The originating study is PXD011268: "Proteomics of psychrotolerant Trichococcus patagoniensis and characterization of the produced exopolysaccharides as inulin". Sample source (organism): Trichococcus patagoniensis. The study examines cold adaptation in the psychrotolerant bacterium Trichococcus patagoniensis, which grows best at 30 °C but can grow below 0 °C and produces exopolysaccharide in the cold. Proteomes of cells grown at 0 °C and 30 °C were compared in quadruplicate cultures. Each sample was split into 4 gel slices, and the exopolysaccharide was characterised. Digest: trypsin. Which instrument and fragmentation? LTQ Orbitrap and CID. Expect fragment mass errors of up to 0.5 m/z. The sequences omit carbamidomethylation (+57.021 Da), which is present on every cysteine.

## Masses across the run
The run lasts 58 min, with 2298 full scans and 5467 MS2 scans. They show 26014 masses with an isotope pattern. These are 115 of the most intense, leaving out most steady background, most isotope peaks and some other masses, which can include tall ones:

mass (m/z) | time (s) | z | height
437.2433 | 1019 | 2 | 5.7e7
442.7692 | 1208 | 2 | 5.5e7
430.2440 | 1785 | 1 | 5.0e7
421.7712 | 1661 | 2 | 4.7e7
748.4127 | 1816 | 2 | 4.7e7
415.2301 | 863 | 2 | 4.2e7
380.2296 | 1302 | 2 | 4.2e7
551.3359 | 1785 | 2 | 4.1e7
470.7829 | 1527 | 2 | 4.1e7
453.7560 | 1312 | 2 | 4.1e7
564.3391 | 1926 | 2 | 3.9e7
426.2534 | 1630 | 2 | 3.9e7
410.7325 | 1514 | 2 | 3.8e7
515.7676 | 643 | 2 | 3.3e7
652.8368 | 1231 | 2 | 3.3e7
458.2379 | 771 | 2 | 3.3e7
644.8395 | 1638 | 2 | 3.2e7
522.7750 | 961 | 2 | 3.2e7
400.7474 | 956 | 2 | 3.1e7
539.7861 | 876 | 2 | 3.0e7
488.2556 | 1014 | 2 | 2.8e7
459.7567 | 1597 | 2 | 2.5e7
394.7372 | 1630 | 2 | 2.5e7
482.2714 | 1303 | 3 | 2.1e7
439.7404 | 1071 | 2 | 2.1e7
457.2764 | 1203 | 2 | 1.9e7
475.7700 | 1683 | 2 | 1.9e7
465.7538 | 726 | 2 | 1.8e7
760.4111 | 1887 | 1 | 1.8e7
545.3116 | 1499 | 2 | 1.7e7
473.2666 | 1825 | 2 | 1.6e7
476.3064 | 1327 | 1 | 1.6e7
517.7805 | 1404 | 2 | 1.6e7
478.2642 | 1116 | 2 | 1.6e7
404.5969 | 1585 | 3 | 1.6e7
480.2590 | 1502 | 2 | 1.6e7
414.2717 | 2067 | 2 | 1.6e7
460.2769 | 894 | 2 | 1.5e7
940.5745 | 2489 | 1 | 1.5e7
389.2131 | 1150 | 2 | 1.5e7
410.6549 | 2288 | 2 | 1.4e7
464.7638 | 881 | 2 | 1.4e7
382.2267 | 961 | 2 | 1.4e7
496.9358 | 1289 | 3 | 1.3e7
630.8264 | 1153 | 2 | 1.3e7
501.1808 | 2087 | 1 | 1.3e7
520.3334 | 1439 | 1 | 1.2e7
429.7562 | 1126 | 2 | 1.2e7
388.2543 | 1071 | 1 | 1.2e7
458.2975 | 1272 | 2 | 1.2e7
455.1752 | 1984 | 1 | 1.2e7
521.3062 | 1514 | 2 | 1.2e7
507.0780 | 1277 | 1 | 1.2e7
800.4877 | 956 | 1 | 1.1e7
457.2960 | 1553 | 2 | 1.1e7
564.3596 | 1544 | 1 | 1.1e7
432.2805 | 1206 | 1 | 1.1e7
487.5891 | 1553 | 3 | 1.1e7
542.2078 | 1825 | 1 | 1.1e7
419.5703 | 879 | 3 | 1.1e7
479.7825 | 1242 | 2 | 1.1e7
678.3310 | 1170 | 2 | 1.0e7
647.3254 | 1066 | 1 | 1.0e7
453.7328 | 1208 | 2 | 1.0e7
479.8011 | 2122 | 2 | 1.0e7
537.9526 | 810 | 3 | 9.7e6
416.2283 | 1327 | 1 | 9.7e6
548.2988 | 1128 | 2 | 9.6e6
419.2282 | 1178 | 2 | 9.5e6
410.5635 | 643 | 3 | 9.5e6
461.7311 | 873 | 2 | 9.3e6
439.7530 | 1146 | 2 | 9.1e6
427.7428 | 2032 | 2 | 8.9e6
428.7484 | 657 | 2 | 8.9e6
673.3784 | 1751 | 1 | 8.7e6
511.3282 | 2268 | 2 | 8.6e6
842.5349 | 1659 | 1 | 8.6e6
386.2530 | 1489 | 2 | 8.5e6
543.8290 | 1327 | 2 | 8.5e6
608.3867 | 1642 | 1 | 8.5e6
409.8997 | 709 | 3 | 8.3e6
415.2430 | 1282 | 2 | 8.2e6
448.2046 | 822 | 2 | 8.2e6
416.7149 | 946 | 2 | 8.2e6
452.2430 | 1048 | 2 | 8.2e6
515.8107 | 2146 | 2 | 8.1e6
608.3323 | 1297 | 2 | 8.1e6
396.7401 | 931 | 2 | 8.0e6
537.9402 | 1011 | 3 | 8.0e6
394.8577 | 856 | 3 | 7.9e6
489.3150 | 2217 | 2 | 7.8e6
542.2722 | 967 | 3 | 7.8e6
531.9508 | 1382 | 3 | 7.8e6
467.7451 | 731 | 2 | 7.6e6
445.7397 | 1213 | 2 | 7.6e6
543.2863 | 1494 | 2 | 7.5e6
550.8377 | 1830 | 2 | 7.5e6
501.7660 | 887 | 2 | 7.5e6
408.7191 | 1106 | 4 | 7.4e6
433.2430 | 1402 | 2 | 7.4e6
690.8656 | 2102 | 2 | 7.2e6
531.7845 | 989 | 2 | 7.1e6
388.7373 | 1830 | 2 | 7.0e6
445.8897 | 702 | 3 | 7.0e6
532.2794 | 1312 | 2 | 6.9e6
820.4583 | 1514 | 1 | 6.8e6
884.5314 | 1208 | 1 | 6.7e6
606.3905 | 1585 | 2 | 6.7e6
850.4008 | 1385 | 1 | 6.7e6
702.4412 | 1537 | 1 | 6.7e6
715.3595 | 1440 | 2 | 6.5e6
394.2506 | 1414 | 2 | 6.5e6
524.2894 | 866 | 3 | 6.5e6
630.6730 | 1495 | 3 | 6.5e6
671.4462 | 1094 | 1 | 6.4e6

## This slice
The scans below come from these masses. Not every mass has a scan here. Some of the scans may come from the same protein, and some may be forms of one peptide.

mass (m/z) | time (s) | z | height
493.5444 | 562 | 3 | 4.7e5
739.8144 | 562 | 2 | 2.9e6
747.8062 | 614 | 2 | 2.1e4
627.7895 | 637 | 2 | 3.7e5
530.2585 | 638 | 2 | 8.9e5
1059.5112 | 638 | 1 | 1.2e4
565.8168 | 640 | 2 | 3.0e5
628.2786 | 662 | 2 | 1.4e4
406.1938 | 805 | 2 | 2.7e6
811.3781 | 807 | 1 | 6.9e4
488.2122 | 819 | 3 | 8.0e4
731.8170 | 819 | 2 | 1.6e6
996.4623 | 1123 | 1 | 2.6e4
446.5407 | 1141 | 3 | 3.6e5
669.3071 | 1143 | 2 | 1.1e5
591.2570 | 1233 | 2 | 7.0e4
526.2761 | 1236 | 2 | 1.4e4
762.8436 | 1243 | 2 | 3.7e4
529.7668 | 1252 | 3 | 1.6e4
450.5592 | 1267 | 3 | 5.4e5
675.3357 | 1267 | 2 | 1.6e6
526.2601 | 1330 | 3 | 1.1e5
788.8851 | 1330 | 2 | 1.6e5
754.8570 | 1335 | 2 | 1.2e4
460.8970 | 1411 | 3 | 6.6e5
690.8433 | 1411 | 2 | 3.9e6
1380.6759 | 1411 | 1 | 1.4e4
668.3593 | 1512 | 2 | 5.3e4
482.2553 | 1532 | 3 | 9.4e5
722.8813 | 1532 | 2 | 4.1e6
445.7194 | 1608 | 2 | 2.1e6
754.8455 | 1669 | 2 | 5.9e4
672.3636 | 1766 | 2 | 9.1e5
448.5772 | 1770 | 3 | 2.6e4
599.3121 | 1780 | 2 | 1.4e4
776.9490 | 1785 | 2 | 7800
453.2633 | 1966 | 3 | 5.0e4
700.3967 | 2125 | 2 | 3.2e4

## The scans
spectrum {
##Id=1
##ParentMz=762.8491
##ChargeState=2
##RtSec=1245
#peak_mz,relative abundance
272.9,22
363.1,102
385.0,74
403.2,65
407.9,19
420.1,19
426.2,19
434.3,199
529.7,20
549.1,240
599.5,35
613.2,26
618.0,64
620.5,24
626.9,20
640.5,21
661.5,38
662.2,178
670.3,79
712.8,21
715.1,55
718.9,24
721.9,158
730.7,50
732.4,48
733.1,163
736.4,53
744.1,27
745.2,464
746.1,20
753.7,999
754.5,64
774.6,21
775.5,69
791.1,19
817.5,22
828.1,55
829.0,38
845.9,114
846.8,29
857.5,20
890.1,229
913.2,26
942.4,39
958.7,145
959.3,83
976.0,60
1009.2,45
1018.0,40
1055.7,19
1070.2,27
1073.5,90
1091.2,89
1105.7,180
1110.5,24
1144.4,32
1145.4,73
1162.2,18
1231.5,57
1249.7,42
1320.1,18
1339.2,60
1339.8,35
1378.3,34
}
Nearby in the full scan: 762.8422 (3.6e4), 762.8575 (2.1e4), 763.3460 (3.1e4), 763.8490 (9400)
Match: QGSM[Oxidation]SQDLLDASEK
How sure: very strong
Could also be: none
Source protein: Glutamate synthase (NADH) large subunit (C8U37_10539, A0A2T5IMV9)
Annotated peaks: b3 (272.9), y3 (363.1), b4-NH3 (403.2), b4 (420.1), y4 (434.3), y5 (549.1), y6 (662.2), y12^2 (670.3), b7-NH3 (733.1), prec-H2O^2 (753.7), y8 (890.1), b9-NH3 (959.3), b10-H2O (1073.5), b10 (1091.2), y10 (1105.7), b11-H2O (1144.4), b11-NH3 (1145.4), b12-H2O (1231.5)

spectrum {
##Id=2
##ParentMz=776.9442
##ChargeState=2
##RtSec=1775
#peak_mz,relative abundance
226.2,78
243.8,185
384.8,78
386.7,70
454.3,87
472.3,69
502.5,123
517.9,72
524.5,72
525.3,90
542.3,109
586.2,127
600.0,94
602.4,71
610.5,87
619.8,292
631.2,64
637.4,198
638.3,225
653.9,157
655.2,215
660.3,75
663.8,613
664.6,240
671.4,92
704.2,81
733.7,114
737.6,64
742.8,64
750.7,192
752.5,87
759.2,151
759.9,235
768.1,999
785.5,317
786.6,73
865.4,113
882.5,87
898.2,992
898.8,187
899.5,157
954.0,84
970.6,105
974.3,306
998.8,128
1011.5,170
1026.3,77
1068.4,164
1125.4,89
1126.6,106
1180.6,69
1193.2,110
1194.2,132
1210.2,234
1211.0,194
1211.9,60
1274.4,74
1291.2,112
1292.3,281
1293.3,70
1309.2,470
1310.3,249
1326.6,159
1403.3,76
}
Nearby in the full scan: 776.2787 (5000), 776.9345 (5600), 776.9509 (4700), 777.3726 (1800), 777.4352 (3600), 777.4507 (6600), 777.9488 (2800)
Match: ILSNGGILNAQEVPK
How sure: very strong
Could also be: none
Source protein: Zn-dependent protease (C8U37_103134, A0A2T5IPL0)
Annotated peaks: y2 (243.8), y4 (472.3), b6 (542.3), y5 (600.0), b7-NH3 (638.3), b7 (655.2), y13^2 (663.8), y6 (671.4), y7 (785.5), y7 iso1 (786.6), b9-NH3 (865.4), b9 (882.5), y8 (898.2), y9 (1011.5), y10 (1068.4), y11 (1125.4), y13 (1326.6)

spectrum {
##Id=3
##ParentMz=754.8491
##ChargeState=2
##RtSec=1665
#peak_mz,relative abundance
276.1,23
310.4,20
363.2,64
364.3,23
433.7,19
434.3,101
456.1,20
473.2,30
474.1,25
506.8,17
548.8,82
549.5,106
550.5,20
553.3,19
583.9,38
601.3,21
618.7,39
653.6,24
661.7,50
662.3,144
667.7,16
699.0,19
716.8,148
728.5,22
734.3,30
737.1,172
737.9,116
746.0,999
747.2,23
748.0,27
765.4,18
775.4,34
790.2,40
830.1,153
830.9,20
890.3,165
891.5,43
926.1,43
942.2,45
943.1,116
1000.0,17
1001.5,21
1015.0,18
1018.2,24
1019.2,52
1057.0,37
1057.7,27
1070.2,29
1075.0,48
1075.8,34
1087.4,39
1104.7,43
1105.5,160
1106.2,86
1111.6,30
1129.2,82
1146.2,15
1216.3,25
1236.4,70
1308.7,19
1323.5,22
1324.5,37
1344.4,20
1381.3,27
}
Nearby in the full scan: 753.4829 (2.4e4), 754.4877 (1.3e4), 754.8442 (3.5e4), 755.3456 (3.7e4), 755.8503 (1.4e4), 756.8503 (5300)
Compared with scan 1, the neutral mass is about 16.00 Da lighter. Recurring here: scan 1's y3, y4, y5, y6, y8 and y10.
Match: QGSMSQDLLDASEK
How sure: very strong
Could also be: none
Source protein: Glutamate synthase (NADH) large subunit (C8U37_10539, A0A2T5IMV9)
Annotated peaks: y2 (276.1), y3 (363.2), y4 (434.3), b5-H2O (473.2), y5 (549.5), y5 iso1 (550.5), b6-H2O (601.3), y11^2 (618.7), y6 (662.3), b7 (734.3), prec-H2O^2 (746.0), y7 (775.4), b8-NH3 (830.1), b8-NH3 iso1 (830.9), y8 (890.3), y8 iso1 (891.5), y9-NH3 (1001.5), y10-H2O (1087.4), y10 (1105.5), y11 (1236.4), y12 (1323.5), b13-H2O (1344.4)

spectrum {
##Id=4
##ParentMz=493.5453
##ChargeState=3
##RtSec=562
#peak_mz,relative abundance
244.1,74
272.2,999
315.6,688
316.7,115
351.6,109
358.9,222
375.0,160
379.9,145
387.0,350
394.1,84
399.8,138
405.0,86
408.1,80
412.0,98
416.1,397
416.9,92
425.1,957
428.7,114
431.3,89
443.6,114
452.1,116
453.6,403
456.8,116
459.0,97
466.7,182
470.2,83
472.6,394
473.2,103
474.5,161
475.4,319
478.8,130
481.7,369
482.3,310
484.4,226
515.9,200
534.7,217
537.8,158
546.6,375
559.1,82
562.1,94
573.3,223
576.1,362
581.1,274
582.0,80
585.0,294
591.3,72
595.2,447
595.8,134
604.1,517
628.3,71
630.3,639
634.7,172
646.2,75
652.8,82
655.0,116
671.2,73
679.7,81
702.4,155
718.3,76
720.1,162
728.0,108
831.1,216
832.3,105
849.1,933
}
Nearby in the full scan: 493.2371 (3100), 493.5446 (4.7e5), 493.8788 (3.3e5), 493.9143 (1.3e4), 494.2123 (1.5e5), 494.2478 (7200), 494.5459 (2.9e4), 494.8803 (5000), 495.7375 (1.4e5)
Match: LGGM[Oxidation]SNSGEGGEDPR
How sure: very strong
Could also be: none
Source protein: Glutamate synthase (NADH) large subunit (C8U37_10539, A0A2T5IMV9)
Annotated peaks: y2 (272.2), y6^2 (315.6), b4 (375.0), y3 (387.0), b9-H2O^2 (416.1), b9^2 (425.1), y9^2 (452.1), b10^2 (453.6), b11^2 (482.3), b12^2 (546.6), y5 (573.3), b6 (576.1), b13-H2O^2 (595.2), b13^2 (604.1), y6 (630.3), b14^2 (652.8), y13^2 (655.0), b8 (720.1), b9 (849.1)

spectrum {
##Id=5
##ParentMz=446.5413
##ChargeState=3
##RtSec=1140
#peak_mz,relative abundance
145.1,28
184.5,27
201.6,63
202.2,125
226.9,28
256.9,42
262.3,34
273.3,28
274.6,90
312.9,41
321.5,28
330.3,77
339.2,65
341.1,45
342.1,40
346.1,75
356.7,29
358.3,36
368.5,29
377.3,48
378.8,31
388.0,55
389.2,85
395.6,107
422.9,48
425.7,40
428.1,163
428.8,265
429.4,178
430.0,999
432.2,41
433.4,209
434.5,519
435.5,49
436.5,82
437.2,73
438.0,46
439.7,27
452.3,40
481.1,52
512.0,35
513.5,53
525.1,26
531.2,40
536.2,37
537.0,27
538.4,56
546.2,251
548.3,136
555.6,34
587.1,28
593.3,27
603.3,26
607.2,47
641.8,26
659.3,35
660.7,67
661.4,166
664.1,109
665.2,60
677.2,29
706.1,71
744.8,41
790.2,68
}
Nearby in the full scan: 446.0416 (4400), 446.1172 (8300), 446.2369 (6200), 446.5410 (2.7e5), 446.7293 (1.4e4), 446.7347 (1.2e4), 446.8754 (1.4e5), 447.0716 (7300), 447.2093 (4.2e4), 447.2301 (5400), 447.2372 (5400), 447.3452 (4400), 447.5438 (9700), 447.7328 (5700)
Match: RFELDENGDSR
How sure: very strong
Could also be: none
Source protein: Glutamate synthase (NADH) large subunit (C8U37_10539, A0A2T5IMV9)
Annotated peaks: y2 (262.3), y5^2 (274.6), y3 (377.3), b6^2 (395.6), b3 (433.4), y4 (434.5), y4 iso1 (435.5), b4 (546.2), y5 (548.3), b5 (661.4), y6 (677.2)

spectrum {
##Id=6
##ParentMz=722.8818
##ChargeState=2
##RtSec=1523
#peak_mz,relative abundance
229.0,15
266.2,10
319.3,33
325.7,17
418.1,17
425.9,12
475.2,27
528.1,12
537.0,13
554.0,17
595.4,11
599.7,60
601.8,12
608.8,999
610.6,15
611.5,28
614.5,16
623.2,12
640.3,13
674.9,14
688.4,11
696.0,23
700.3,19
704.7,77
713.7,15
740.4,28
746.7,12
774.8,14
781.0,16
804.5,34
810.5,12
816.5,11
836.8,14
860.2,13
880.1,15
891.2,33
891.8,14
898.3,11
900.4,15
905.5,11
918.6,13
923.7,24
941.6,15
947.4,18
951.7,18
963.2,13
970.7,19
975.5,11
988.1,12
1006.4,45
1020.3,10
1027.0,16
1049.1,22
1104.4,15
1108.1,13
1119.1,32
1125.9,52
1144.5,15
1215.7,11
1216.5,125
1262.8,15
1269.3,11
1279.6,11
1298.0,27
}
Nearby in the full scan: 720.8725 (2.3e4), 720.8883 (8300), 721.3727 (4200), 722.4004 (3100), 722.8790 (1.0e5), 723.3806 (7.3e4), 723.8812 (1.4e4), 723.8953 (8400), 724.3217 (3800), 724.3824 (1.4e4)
Match: EVPIDSSEIGVTAK
How sure: very strong
Could also be: none
Source protein: Glutamate synthase (NADH) large subunit (C8U37_10539, A0A2T5IMV9)
Annotated peaks: y5 (475.2), y12-H2O^2 (599.7), y12^2 (608.8), y8 (804.5), y9 (891.2), y10 (1006.4), y12 (1216.5)

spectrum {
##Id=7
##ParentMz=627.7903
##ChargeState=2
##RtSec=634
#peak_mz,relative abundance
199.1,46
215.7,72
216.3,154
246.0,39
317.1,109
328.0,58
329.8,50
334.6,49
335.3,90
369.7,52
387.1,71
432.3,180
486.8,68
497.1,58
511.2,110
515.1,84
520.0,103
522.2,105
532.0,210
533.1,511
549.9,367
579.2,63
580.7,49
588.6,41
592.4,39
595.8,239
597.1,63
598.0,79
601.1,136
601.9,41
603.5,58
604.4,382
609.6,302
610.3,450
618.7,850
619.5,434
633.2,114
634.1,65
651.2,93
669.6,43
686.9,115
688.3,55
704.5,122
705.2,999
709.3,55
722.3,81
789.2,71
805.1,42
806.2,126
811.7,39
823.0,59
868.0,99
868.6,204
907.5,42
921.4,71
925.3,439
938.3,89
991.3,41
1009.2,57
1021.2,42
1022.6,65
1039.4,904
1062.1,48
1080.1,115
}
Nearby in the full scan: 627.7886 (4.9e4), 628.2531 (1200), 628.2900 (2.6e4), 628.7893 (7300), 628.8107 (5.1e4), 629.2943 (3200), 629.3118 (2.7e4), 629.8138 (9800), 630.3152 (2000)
Match: SQNGYTATDAAR
How sure: very strong
Could also be: none
Source protein: Zn-dependent protease (C8U37_103134, A0A2T5IPL0)
Annotated peaks: b2-NH3 (199.1), y2 (246.0), y3 (317.1), b4 (387.1), y4 (432.3), y10-H2O^2 (511.2), y5-H2O (515.1), a5 (522.2), b5-H2O (532.0), y5 (533.1), b5 (549.9), y6 (604.4), prec-H2O^2 (618.7), b6-H2O (633.2), b6 (651.2), y7-NH3 (688.3), y7 (705.2), b7 (722.3), b8-H2O (805.1), b8-NH3 (806.2), y9-H2O (907.5), b9-NH3 (921.4), y9 (925.3), b9 (938.3), b10-H2O (991.3), b10 (1009.2), y10 (1039.4), b11 (1080.1)

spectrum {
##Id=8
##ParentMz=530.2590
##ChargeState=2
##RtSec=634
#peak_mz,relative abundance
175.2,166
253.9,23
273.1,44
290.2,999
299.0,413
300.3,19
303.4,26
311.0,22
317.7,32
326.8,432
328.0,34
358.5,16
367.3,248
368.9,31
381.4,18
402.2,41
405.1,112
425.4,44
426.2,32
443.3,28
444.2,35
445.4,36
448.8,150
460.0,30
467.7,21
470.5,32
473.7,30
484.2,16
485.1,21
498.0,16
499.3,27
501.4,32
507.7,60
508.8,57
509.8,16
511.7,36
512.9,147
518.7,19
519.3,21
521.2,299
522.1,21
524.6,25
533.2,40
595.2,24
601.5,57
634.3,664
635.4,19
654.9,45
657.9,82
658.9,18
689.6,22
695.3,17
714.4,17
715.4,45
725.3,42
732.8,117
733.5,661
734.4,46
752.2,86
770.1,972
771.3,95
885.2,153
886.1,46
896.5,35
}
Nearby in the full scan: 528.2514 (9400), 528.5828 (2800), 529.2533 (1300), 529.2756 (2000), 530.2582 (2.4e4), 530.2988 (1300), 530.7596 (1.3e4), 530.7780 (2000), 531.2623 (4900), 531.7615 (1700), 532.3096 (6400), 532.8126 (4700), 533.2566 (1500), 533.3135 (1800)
Match: YYVTKDDR
How sure: very strong
Could also be: none
Source protein: Glutamate synthase (NADH) large subunit (C8U37_10539, A0A2T5IMV9)
Annotated peaks: y1 (175.2), y2-NH3 (273.1), y2 (290.2), a2 (299.0), y5^2 (317.7), b2 (326.8), y6^2 (367.3), y3 (405.1), b3 (426.2), y7^2 (448.8), prec-H2O^2 (521.2), y4 (533.2), y5 (634.3), y5 iso1 (635.4), y6-H2O (715.4), y6 (733.5), y6 iso1 (734.4), b6-H2O (752.2), b6 (770.1), b6 iso1 (771.3), b7 (885.2), b7 iso1 (886.1), y7 (896.5)

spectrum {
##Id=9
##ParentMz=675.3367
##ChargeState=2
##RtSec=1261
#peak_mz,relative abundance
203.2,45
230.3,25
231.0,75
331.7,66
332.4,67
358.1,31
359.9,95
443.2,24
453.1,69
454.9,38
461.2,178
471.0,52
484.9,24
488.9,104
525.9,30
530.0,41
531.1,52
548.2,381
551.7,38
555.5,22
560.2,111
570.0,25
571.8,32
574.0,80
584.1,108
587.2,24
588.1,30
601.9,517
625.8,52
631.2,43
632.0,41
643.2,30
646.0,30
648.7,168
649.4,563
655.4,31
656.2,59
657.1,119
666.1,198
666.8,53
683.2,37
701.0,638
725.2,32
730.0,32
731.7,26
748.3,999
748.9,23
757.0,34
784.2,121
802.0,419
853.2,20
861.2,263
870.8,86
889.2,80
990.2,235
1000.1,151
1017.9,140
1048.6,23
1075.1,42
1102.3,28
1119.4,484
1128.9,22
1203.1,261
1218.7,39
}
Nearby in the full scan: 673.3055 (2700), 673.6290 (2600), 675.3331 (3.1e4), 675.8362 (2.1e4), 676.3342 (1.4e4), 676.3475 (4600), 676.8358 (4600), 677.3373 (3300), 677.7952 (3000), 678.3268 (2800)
Match: MVEEIVTSEGQK
How sure: very strong
Could also be: none
Source protein: Glutamate synthase (NADH) large subunit (C8U37_10539, A0A2T5IMV9)
Annotated peaks: b2 (231.0), b3 (359.9), y4 or a4 (461.2), b4-H2O (471.0), b4 (488.9), y5-H2O (530.0), y5-NH3 (531.1), y5 (548.2), y10^2 (560.2), a5 (574.0), b5-H2O (584.1), b5 (601.9), y6-H2O (631.2), y6 (649.4), prec-H2O^2 (666.1), b6-H2O (683.2), b6 (701.0), y7-H2O (730.0), y7 (748.3), b7-H2O (784.2), b7 (802.0), y8 (861.2), b8 (889.2), y9 (990.2), b9-H2O (1000.1), b10 (1075.1), y10-NH3 (1102.3), y10 (1119.4), b11 (1203.1)

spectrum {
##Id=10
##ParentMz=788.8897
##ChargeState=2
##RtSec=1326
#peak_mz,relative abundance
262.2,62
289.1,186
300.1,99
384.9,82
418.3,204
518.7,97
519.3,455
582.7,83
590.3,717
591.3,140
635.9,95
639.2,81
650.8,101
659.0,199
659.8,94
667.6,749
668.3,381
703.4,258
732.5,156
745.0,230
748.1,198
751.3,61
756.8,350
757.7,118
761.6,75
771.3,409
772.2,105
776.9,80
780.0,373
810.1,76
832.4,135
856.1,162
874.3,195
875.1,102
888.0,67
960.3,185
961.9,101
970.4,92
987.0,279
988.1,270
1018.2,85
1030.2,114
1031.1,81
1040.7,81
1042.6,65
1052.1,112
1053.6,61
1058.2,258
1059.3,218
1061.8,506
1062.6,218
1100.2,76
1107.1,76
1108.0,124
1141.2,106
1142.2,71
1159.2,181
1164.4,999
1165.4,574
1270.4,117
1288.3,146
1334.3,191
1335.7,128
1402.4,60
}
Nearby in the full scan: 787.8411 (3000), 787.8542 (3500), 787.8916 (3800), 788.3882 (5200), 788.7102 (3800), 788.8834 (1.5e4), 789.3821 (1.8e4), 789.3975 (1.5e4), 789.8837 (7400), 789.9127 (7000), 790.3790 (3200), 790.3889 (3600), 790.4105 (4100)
Match: IEGIGM[Oxidation]QEIATENR
How sure: very strong
Could also be: none
Source protein: Glutamate synthase (NADH) large subunit (C8U37_10539, A0A2T5IMV9)
Annotated peaks: y2 (289.1), b3 (300.1), y3 (418.3), y4 (519.3), y10^2 (582.7), y5 (590.3), y5 iso1 (591.3), y11^2 (639.2), y12^2 (667.6), y6 (703.4), y13^2 (732.5), prec-H2O^2 (780.0), y7 (832.4), b8 (874.3), b8 iso1 (875.1), y8 (960.3), b9-NH3 (970.4), y10 (1164.4), y10 iso1 (1165.4), b12-H2O (1270.4), b12 (1288.3), b13 (1402.4)

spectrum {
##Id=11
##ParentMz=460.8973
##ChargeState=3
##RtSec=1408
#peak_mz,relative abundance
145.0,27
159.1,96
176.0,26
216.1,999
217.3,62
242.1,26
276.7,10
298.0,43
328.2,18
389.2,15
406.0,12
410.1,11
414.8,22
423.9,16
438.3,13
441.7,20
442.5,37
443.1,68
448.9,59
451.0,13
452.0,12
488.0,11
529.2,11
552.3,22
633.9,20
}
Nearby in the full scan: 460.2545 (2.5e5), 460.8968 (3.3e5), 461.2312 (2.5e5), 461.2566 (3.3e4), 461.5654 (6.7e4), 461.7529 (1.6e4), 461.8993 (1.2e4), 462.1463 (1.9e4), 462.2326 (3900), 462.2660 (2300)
Match: EINADTNAYTLR
How sure: strong
Could also be: none
Source protein: Glutamate synthase (NADH) large subunit (C8U37_10539, A0A2T5IMV9)
Annotated peaks: y4 (552.3)

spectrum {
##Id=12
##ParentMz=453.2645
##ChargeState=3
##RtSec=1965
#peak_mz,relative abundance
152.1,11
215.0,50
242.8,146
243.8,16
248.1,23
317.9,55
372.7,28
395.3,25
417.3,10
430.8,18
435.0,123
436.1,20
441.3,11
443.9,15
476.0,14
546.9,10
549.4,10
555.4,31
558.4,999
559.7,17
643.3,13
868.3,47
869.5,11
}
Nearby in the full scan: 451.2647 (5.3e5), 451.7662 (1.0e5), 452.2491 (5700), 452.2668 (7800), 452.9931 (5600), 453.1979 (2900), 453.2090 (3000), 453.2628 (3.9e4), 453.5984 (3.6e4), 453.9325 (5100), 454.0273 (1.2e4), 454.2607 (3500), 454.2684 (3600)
Match: LEPGKMLLIDTK
How sure: strong
Could also be: none
Source protein: Glutamate synthase (NADH) large subunit (C8U37_10539, A0A2T5IMV9)
Annotated peaks: a2 (215.0), b2 (242.8), y2 (248.1), y10^3 (372.7), y10^2 (558.4)

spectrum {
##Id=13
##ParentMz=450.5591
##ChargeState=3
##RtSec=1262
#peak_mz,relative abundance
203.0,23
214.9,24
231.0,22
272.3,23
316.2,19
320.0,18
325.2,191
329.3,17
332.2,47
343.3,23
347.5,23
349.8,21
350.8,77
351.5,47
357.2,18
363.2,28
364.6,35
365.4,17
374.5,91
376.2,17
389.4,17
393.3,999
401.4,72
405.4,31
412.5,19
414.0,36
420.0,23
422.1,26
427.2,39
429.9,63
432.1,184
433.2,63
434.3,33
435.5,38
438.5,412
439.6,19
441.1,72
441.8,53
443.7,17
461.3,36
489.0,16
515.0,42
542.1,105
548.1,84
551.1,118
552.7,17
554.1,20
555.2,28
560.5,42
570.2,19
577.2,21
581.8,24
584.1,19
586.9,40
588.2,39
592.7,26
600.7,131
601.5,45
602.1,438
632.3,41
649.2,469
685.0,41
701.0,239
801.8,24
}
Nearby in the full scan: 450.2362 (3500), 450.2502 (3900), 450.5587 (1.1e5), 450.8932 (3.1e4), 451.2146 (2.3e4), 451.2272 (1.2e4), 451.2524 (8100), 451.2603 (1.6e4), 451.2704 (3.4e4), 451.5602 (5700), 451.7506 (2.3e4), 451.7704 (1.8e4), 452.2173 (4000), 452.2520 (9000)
The same neutral mass as scan 9, at another charge and at about the same time. Shared peaks include scan 9's b6, y5 and y6.
Match: MVEEIVTSEGQK
How sure: very strong
Could also be: none
Source protein: Glutamate synthase (NADH) large subunit (C8U37_10539, A0A2T5IMV9)
Annotated peaks: a2 (203.0), y6^2 (325.2), y7^2 (374.5), y5 (548.1), y10-H2O^2 (551.1), y11-H2O^2 (600.7), b5 or b11^2 (602.1), y6 (649.2), b6 (701.0)

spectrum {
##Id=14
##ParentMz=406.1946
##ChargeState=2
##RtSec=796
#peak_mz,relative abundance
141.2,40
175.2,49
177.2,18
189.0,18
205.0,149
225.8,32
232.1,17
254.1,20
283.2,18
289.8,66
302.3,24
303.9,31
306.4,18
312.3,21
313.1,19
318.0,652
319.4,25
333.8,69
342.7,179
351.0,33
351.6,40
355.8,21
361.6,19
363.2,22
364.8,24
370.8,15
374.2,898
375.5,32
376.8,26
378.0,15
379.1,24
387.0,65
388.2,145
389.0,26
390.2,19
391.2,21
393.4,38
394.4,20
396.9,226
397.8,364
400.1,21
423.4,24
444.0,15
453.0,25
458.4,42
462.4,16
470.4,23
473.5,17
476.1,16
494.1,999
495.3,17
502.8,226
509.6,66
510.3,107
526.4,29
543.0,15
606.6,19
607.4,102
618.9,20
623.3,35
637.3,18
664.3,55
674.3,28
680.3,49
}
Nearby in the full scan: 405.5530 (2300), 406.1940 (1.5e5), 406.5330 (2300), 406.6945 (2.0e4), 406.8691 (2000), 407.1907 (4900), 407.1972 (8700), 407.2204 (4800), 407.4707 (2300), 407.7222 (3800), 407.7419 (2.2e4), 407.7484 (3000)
Match: M[Oxidation]GISTMR
How sure: strong
Could also be: none
Source protein: Glutamate synthase (NADH) large subunit (C8U37_10539, A0A2T5IMV9)
Annotated peaks: y1 (175.2), b2 (205.0), b3 (318.0), b4-H2O (387.0), prec-H2O^2 (396.9), y4 (494.1), y5 (607.4), y6 (664.3)

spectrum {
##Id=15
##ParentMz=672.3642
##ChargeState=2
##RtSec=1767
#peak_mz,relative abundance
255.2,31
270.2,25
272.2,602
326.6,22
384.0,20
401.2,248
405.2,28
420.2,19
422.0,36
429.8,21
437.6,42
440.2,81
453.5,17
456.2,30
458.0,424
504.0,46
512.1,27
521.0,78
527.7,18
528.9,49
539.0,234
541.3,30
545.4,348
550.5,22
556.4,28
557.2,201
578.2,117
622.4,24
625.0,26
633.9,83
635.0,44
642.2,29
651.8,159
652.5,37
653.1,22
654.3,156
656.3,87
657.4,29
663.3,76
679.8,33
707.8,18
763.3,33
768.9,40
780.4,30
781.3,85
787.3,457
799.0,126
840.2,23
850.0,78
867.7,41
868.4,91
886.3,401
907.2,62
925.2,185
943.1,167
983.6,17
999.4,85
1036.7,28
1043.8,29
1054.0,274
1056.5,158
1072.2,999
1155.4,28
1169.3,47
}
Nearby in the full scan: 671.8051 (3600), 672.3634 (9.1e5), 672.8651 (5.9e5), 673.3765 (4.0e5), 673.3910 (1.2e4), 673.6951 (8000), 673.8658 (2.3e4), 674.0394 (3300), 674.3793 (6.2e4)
Match: TSVGLVLESGEPR
How sure: very strong
Could also be: none
Source protein: Glutamate synthase (NADH) large subunit (C8U37_10539, A0A2T5IMV9)
Annotated peaks: b3-H2O (270.2), y2 (272.2), y3-NH3 (384.0), y3 (401.2), b5-H2O (440.2), y4 or b5 (458.0), y10^2 (528.9), b6-H2O (539.0), y5 (545.4), b6 (557.2), y11^2 (578.2), prec-H2O^2 (663.3), b8-H2O (781.3), y7 (787.3), b9-H2O or y8-H2O (868.4), y8 (886.3), b10-H2O (925.2), b10 (943.1), y9 (999.4), y10 (1056.5), b11 (1072.2), y11 (1155.4), b12 (1169.3)

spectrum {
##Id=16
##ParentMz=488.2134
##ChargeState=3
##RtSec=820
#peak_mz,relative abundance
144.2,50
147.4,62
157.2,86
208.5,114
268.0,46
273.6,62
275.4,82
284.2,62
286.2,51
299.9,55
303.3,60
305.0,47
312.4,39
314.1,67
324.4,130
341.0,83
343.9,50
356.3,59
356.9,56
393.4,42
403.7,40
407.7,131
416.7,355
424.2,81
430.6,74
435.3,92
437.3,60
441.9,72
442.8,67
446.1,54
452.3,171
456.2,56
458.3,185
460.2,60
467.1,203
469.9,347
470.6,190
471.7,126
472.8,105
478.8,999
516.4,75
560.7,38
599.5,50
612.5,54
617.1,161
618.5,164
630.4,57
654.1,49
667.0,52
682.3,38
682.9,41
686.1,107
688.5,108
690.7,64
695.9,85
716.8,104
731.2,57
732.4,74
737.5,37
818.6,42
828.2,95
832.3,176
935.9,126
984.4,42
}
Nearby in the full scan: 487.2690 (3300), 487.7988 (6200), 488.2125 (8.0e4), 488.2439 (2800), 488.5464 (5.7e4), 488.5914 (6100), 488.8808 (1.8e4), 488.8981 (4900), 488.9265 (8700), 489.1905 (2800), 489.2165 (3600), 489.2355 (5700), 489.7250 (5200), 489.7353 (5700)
Match: LGGMSNSGEGGEDPR
How sure: strong
Could also be: none
Source protein: Glutamate synthase (NADH) large subunit (C8U37_10539, A0A2T5IMV9)
Annotated peaks: y1-H2O (157.2), b7^2 (324.4), b4-H2O (341.0), b9^2 (416.7), y9^2 (452.3), y4 (516.4), y12^2 (618.5)

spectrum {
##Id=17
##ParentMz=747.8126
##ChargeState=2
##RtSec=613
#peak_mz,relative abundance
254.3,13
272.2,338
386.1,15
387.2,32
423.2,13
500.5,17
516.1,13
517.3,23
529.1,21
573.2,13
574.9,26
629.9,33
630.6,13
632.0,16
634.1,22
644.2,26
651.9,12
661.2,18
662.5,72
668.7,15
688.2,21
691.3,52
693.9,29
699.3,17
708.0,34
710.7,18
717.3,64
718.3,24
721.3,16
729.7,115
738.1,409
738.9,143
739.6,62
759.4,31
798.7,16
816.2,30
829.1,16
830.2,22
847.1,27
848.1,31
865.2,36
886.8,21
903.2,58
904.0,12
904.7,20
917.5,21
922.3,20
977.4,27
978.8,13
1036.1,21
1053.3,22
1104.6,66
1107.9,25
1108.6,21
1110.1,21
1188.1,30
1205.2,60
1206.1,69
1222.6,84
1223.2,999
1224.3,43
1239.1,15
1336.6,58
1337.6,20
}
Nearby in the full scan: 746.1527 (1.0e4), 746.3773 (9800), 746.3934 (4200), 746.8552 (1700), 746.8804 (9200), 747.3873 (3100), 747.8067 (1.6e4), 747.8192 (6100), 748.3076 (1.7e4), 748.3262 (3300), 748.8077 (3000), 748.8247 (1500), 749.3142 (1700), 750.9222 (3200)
Against scan 4, the neutral mass is about 16.00 Da heavier. Recurring here: that scan's y2 and y3. Shifted by that mass: scan 4's b9 to 865.2.
Match: LGGM[Dioxidation]SNSGEGGEDPR
How sure: strong
Could also be: none
Source protein: Glutamate synthase (NADH) large subunit (C8U37_10539, A0A2T5IMV9)
Annotated peaks: y2 (272.2), y3 (387.2), y4 (516.1), y12^2 (634.1), y14^2 (691.3), y8 (816.2), b9-H2O (847.1), b9-NH3 (848.1), b9 (865.2), y9 (903.2), b10 (922.3), b13-H2O (1205.2), b13 (1223.2), b13 iso1 (1224.3)

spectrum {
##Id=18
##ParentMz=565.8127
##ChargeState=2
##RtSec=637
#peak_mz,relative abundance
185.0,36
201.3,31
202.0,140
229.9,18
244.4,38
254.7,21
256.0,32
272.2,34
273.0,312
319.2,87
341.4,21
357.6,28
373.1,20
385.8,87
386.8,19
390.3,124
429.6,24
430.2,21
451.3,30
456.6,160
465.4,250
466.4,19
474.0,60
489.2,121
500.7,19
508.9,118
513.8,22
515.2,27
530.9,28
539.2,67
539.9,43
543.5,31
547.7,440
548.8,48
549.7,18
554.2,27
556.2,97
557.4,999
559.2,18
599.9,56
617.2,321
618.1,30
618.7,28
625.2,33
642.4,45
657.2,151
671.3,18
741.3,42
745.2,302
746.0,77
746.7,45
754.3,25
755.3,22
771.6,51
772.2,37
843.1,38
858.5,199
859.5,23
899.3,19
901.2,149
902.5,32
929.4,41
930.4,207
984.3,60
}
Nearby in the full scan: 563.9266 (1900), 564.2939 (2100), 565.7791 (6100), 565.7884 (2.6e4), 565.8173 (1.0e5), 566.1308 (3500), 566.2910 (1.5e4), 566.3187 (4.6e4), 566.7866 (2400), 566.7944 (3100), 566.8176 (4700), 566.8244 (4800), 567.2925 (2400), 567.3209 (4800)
Match: NSAIKQVASGR
How sure: strong
Could also be: none
Source protein: Glutamate synthase (NADH) large subunit (C8U37_10539, A0A2T5IMV9)
Annotated peaks: b2-NH3 (185.0), b2 (202.0), b3-NH3 (256.0), b3 (273.0), y3 (319.2), b4 (385.8), b4 iso1 (386.8), y4 (390.3), y9^2 (465.4), y5 (489.2), y10^2 (508.9), y6 (617.2), y6 iso1 (618.1), b6-NH3 (625.2), b6 (642.4), b7 (741.3), y7 (745.2), y7 iso1 (746.0), y8 (858.5), y8 iso1 (859.5), b9 (899.3), y9 (929.4)

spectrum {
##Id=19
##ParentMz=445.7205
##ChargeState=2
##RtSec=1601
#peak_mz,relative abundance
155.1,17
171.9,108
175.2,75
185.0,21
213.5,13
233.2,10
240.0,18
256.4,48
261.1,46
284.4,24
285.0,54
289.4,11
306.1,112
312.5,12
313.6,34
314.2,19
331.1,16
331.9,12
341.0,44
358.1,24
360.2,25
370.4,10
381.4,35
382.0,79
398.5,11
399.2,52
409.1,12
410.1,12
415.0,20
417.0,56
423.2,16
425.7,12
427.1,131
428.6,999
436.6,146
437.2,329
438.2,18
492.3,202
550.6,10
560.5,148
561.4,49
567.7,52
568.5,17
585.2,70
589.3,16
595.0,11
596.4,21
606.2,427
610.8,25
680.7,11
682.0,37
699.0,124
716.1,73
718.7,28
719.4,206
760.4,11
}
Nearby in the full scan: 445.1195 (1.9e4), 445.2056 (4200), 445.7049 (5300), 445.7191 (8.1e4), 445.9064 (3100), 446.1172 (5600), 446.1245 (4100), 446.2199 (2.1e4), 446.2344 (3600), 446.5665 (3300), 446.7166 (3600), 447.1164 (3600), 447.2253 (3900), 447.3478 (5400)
Match: GNINWMR
How sure: very strong
Could also be: none
Source protein: Glutamate synthase (NADH) large subunit (C8U37_10539, A0A2T5IMV9)
Annotated peaks: b2 (171.9), y1 (175.2), b3 (285.0), y2 (306.1), y5^2 (360.2), b4-NH3 (382.0), b4 (399.2), prec-H2O^2 (436.6), y3 (492.3), b5 (585.2), y4 (606.2), b6 (716.1), y5 (719.4)

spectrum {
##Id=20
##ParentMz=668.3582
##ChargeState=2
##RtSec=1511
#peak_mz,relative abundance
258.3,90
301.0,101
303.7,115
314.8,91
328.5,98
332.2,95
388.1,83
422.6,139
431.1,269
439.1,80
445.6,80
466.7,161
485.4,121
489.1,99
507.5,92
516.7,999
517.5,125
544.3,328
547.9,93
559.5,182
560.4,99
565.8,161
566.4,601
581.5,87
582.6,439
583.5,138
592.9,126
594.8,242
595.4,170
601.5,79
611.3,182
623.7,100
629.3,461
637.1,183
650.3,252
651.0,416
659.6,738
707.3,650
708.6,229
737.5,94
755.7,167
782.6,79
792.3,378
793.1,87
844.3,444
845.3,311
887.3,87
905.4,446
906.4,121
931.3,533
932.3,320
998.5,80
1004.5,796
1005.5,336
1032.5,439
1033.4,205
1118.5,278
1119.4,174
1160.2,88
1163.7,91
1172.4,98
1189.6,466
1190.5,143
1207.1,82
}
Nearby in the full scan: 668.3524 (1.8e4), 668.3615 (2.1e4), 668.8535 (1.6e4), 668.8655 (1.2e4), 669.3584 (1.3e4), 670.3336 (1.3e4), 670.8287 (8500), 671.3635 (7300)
Match: FGVTSHYLVNAK
How sure: very strong
Could also be: none
Source protein: Glutamate synthase (NADH) large subunit (C8U37_10539, A0A2T5IMV9)
Annotated peaks: y3 (332.2), y7^2 (422.6), y4 (431.1), y9^2 (516.7), y5 (544.3), y10^2 (566.4), y11^2 (594.8), b6-H2O (611.3), b6 (629.3), prec-H2O^2 (659.6), y6 (707.3), b7 (792.3), b7 iso1 (793.1), y7 (844.3), y7 iso1 (845.3), b8 (905.4), b8 iso1 (906.4), y8 (931.3), y8 iso1 (932.3), b9 (1004.5), b9 iso1 (1005.5), y9 (1032.5), y9 iso1 (1033.4), b10 (1118.5), b10 iso1 (1119.4), b11 (1189.6), b11 iso1 (1190.5)

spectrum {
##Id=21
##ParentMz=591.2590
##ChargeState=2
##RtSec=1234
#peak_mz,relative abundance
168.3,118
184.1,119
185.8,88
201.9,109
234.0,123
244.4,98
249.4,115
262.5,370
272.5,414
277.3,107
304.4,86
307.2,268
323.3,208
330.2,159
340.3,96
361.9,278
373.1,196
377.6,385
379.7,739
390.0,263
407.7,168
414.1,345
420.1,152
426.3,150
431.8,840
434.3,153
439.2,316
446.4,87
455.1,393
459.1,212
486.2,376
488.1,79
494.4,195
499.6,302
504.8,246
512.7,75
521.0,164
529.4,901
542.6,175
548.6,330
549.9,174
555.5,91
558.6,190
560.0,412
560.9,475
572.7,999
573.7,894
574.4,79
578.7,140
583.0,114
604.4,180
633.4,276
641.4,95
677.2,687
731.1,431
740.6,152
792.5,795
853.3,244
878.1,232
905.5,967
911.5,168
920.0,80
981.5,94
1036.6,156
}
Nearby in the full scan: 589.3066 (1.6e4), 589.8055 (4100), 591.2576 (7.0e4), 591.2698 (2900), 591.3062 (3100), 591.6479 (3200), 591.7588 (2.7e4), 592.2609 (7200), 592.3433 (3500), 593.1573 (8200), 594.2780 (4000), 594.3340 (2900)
Against scan 5, this peptide measures about 156.10 Da lighter. Shared peaks include scan 5's y2, y4, y5 and y6. Shifted by that mass: scan 5's b3 to 277.3 (b2 here).
Match: FELDENGDSR
How sure: very strong
Could also be: none
Source protein: Glutamate synthase (NADH) large subunit (C8U37_10539, A0A2T5IMV9)
Annotated peaks: a2 (249.4), y2 (262.5), b2 (277.3), y4 (434.3), b4-NH3 (488.1), y5 (548.6), y6 (677.2), y7 (792.5), y8 (905.5)

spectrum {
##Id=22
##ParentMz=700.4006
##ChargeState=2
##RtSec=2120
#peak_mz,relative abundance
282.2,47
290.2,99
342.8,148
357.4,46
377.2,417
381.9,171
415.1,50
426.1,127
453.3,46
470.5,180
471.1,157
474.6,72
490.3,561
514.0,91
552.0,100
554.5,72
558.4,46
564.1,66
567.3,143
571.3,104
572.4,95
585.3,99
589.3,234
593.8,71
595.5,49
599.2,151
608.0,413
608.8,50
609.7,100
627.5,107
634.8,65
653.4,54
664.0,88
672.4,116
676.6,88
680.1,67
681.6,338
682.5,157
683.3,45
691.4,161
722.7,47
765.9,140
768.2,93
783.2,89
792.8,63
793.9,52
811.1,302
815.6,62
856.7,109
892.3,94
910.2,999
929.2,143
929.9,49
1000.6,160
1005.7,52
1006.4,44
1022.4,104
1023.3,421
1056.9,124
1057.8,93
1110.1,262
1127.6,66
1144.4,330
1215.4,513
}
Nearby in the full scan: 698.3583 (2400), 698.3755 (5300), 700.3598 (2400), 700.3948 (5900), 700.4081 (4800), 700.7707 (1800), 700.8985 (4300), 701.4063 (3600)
Match: AIASGANILVLSDR
How sure: very strong
Could also be: none
Source protein: Glutamate synthase (NADH) large subunit (C8U37_10539, A0A2T5IMV9)
Annotated peaks: b4 (342.8), y3 (377.2), b5-H2O (381.9), b6 (471.1), y4 (490.3), b7 (585.3), y5 (589.3), y12^2 (608.0), b8-H2O (680.1), prec-H2O^2 (691.4), b9 (811.1), b10-H2O (892.3), b10 (910.2), y8 (929.2), y9 (1000.6), b11 (1023.3), y11 (1144.4), y12 (1215.4)

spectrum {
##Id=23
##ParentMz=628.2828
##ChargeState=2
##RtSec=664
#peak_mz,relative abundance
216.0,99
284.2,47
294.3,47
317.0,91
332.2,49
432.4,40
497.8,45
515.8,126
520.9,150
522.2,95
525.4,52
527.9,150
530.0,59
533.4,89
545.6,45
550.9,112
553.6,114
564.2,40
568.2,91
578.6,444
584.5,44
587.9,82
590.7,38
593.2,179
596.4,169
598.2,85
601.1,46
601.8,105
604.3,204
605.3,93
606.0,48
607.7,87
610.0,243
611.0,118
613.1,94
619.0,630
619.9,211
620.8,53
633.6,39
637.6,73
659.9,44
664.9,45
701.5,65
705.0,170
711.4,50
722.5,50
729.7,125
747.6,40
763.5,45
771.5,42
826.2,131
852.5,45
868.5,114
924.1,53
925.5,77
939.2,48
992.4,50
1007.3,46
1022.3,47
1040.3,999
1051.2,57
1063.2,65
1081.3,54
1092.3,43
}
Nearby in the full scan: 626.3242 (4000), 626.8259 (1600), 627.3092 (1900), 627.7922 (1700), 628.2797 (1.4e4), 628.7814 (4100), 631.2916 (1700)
Compared with scan 7, the neutral mass is about 0.98 Da heavier. Shared peaks include that scan's y3, y6 and y9.
Match: SQN[Deamidated]GYTATDAAR
How sure: very strong
Could also be: none
Source protein: Zn-dependent protease (C8U37_103134, A0A2T5IPL0)
Annotated peaks: b2 (216.0), y3 (317.0), y10^2 (520.9), b5 (550.9), y6 (604.3), y6 iso1 (605.3), prec-H2O^2 (619.0), b7-H2O or y7 (705.0), y8 (868.5), y9 (925.5), b9 (939.2), y10-H2O (1022.3), y10 (1040.3), b11-H2O (1063.2), b11 (1081.3)

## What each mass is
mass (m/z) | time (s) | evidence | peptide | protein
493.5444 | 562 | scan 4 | LGGM[Oxidation]SNSGEGGEDPR | Glutamate synthase (NADH) large subunit (A0A2T5IMV9)
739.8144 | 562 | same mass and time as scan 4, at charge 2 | LGGM[Oxidation]SNSGEGGEDPR | Glutamate synthase (NADH) large subunit (A0A2T5IMV9)
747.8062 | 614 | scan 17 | LGGM[Dioxidation]SNSGEGGEDPR | Glutamate synthase (NADH) large subunit (A0A2T5IMV9)
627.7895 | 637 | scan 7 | SQNGYTATDAAR | Zn-dependent protease (A0A2T5IPL0)
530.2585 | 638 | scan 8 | YYVTKDDR | Glutamate synthase (NADH) large subunit (A0A2T5IMV9)
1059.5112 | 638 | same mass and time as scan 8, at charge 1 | YYVTKDDR | Glutamate synthase (NADH) large subunit (A0A2T5IMV9)
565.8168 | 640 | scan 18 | NSAIKQVASGR | Glutamate synthase (NADH) large subunit (A0A2T5IMV9)
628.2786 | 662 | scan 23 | SQN[Deamidated]GYTATDAAR | Zn-dependent protease (A0A2T5IPL0)
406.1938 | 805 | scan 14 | M[Oxidation]GISTMR | Glutamate synthase (NADH) large subunit (A0A2T5IMV9)
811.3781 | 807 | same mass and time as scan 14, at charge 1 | M[Oxidation]GISTMR | Glutamate synthase (NADH) large subunit (A0A2T5IMV9)
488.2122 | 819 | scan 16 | LGGMSNSGEGGEDPR | Glutamate synthase (NADH) large subunit (A0A2T5IMV9)
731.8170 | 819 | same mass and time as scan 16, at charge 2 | LGGMSNSGEGGEDPR | Glutamate synthase (NADH) large subunit (A0A2T5IMV9)
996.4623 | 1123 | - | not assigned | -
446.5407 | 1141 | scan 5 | RFELDENGDSR | Glutamate synthase (NADH) large subunit (A0A2T5IMV9)
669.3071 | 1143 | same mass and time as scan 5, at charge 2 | RFELDENGDSR | Glutamate synthase (NADH) large subunit (A0A2T5IMV9)
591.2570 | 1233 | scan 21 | FELDENGDSR | Glutamate synthase (NADH) large subunit (A0A2T5IMV9)
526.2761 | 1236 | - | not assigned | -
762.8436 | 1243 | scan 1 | QGSM[Oxidation]SQDLLDASEK | Glutamate synthase (NADH) large subunit (A0A2T5IMV9)
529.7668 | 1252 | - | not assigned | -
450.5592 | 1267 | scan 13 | MVEEIVTSEGQK | Glutamate synthase (NADH) large subunit (A0A2T5IMV9)
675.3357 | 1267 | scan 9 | MVEEIVTSEGQK | Glutamate synthase (NADH) large subunit (A0A2T5IMV9)
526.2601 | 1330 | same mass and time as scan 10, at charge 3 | IEGIGM[Oxidation]QEIATENR | Glutamate synthase (NADH) large subunit (A0A2T5IMV9)
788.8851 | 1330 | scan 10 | IEGIGM[Oxidation]QEIATENR | Glutamate synthase (NADH) large subunit (A0A2T5IMV9)
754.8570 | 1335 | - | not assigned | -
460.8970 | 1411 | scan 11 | EINADTNAYTLR | Glutamate synthase (NADH) large subunit (A0A2T5IMV9)
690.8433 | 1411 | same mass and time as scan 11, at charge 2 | EINADTNAYTLR | Glutamate synthase (NADH) large subunit (A0A2T5IMV9)
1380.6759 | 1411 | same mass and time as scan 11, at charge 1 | EINADTNAYTLR | Glutamate synthase (NADH) large subunit (A0A2T5IMV9)
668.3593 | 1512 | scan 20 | FGVTSHYLVNAK | Glutamate synthase (NADH) large subunit (A0A2T5IMV9)
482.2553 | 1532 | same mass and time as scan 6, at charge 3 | EVPIDSSEIGVTAK | Glutamate synthase (NADH) large subunit (A0A2T5IMV9)
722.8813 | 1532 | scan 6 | EVPIDSSEIGVTAK | Glutamate synthase (NADH) large subunit (A0A2T5IMV9)
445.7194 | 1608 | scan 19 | GNINWMR | Glutamate synthase (NADH) large subunit (A0A2T5IMV9)
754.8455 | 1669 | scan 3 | QGSMSQDLLDASEK | Glutamate synthase (NADH) large subunit (A0A2T5IMV9)
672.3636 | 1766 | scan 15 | TSVGLVLESGEPR | Glutamate synthase (NADH) large subunit (A0A2T5IMV9)
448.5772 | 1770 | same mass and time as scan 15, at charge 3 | TSVGLVLESGEPR | Glutamate synthase (NADH) large subunit (A0A2T5IMV9)
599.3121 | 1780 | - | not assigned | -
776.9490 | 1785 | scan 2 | ILSNGGILNAQEVPK | Zn-dependent protease (A0A2T5IPL0)
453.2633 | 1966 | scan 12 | LEPGKMLLIDTK | Glutamate synthase (NADH) large subunit (A0A2T5IMV9)
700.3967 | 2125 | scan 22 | AIASGANILVLSDR | Glutamate synthase (NADH) large subunit (A0A2T5IMV9)

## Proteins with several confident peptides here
- Scans 1, 3, 4, 5, 6, 8, 9, 10, 11, 12, 13, 14, 15, 16, 17, 18, 19, 20, 21 and 22: 16 peptides of Glutamate synthase (NADH) large subunit (C8U37_10539, A0A2T5IMV9). These scans cover residues 113-124, 130-143, 264-270, 273-286, 379-386, 409-420, 619-632, 661-673, 734-740, 769-782, 842-853 and 906-954 of its 1525 residues.
- Scans 2, 7 and 23: 2 peptides of Zn-dependent protease (C8U37_103134, A0A2T5IPL0). These scans cover residues 39-50 and 181-195 of its 232 residues.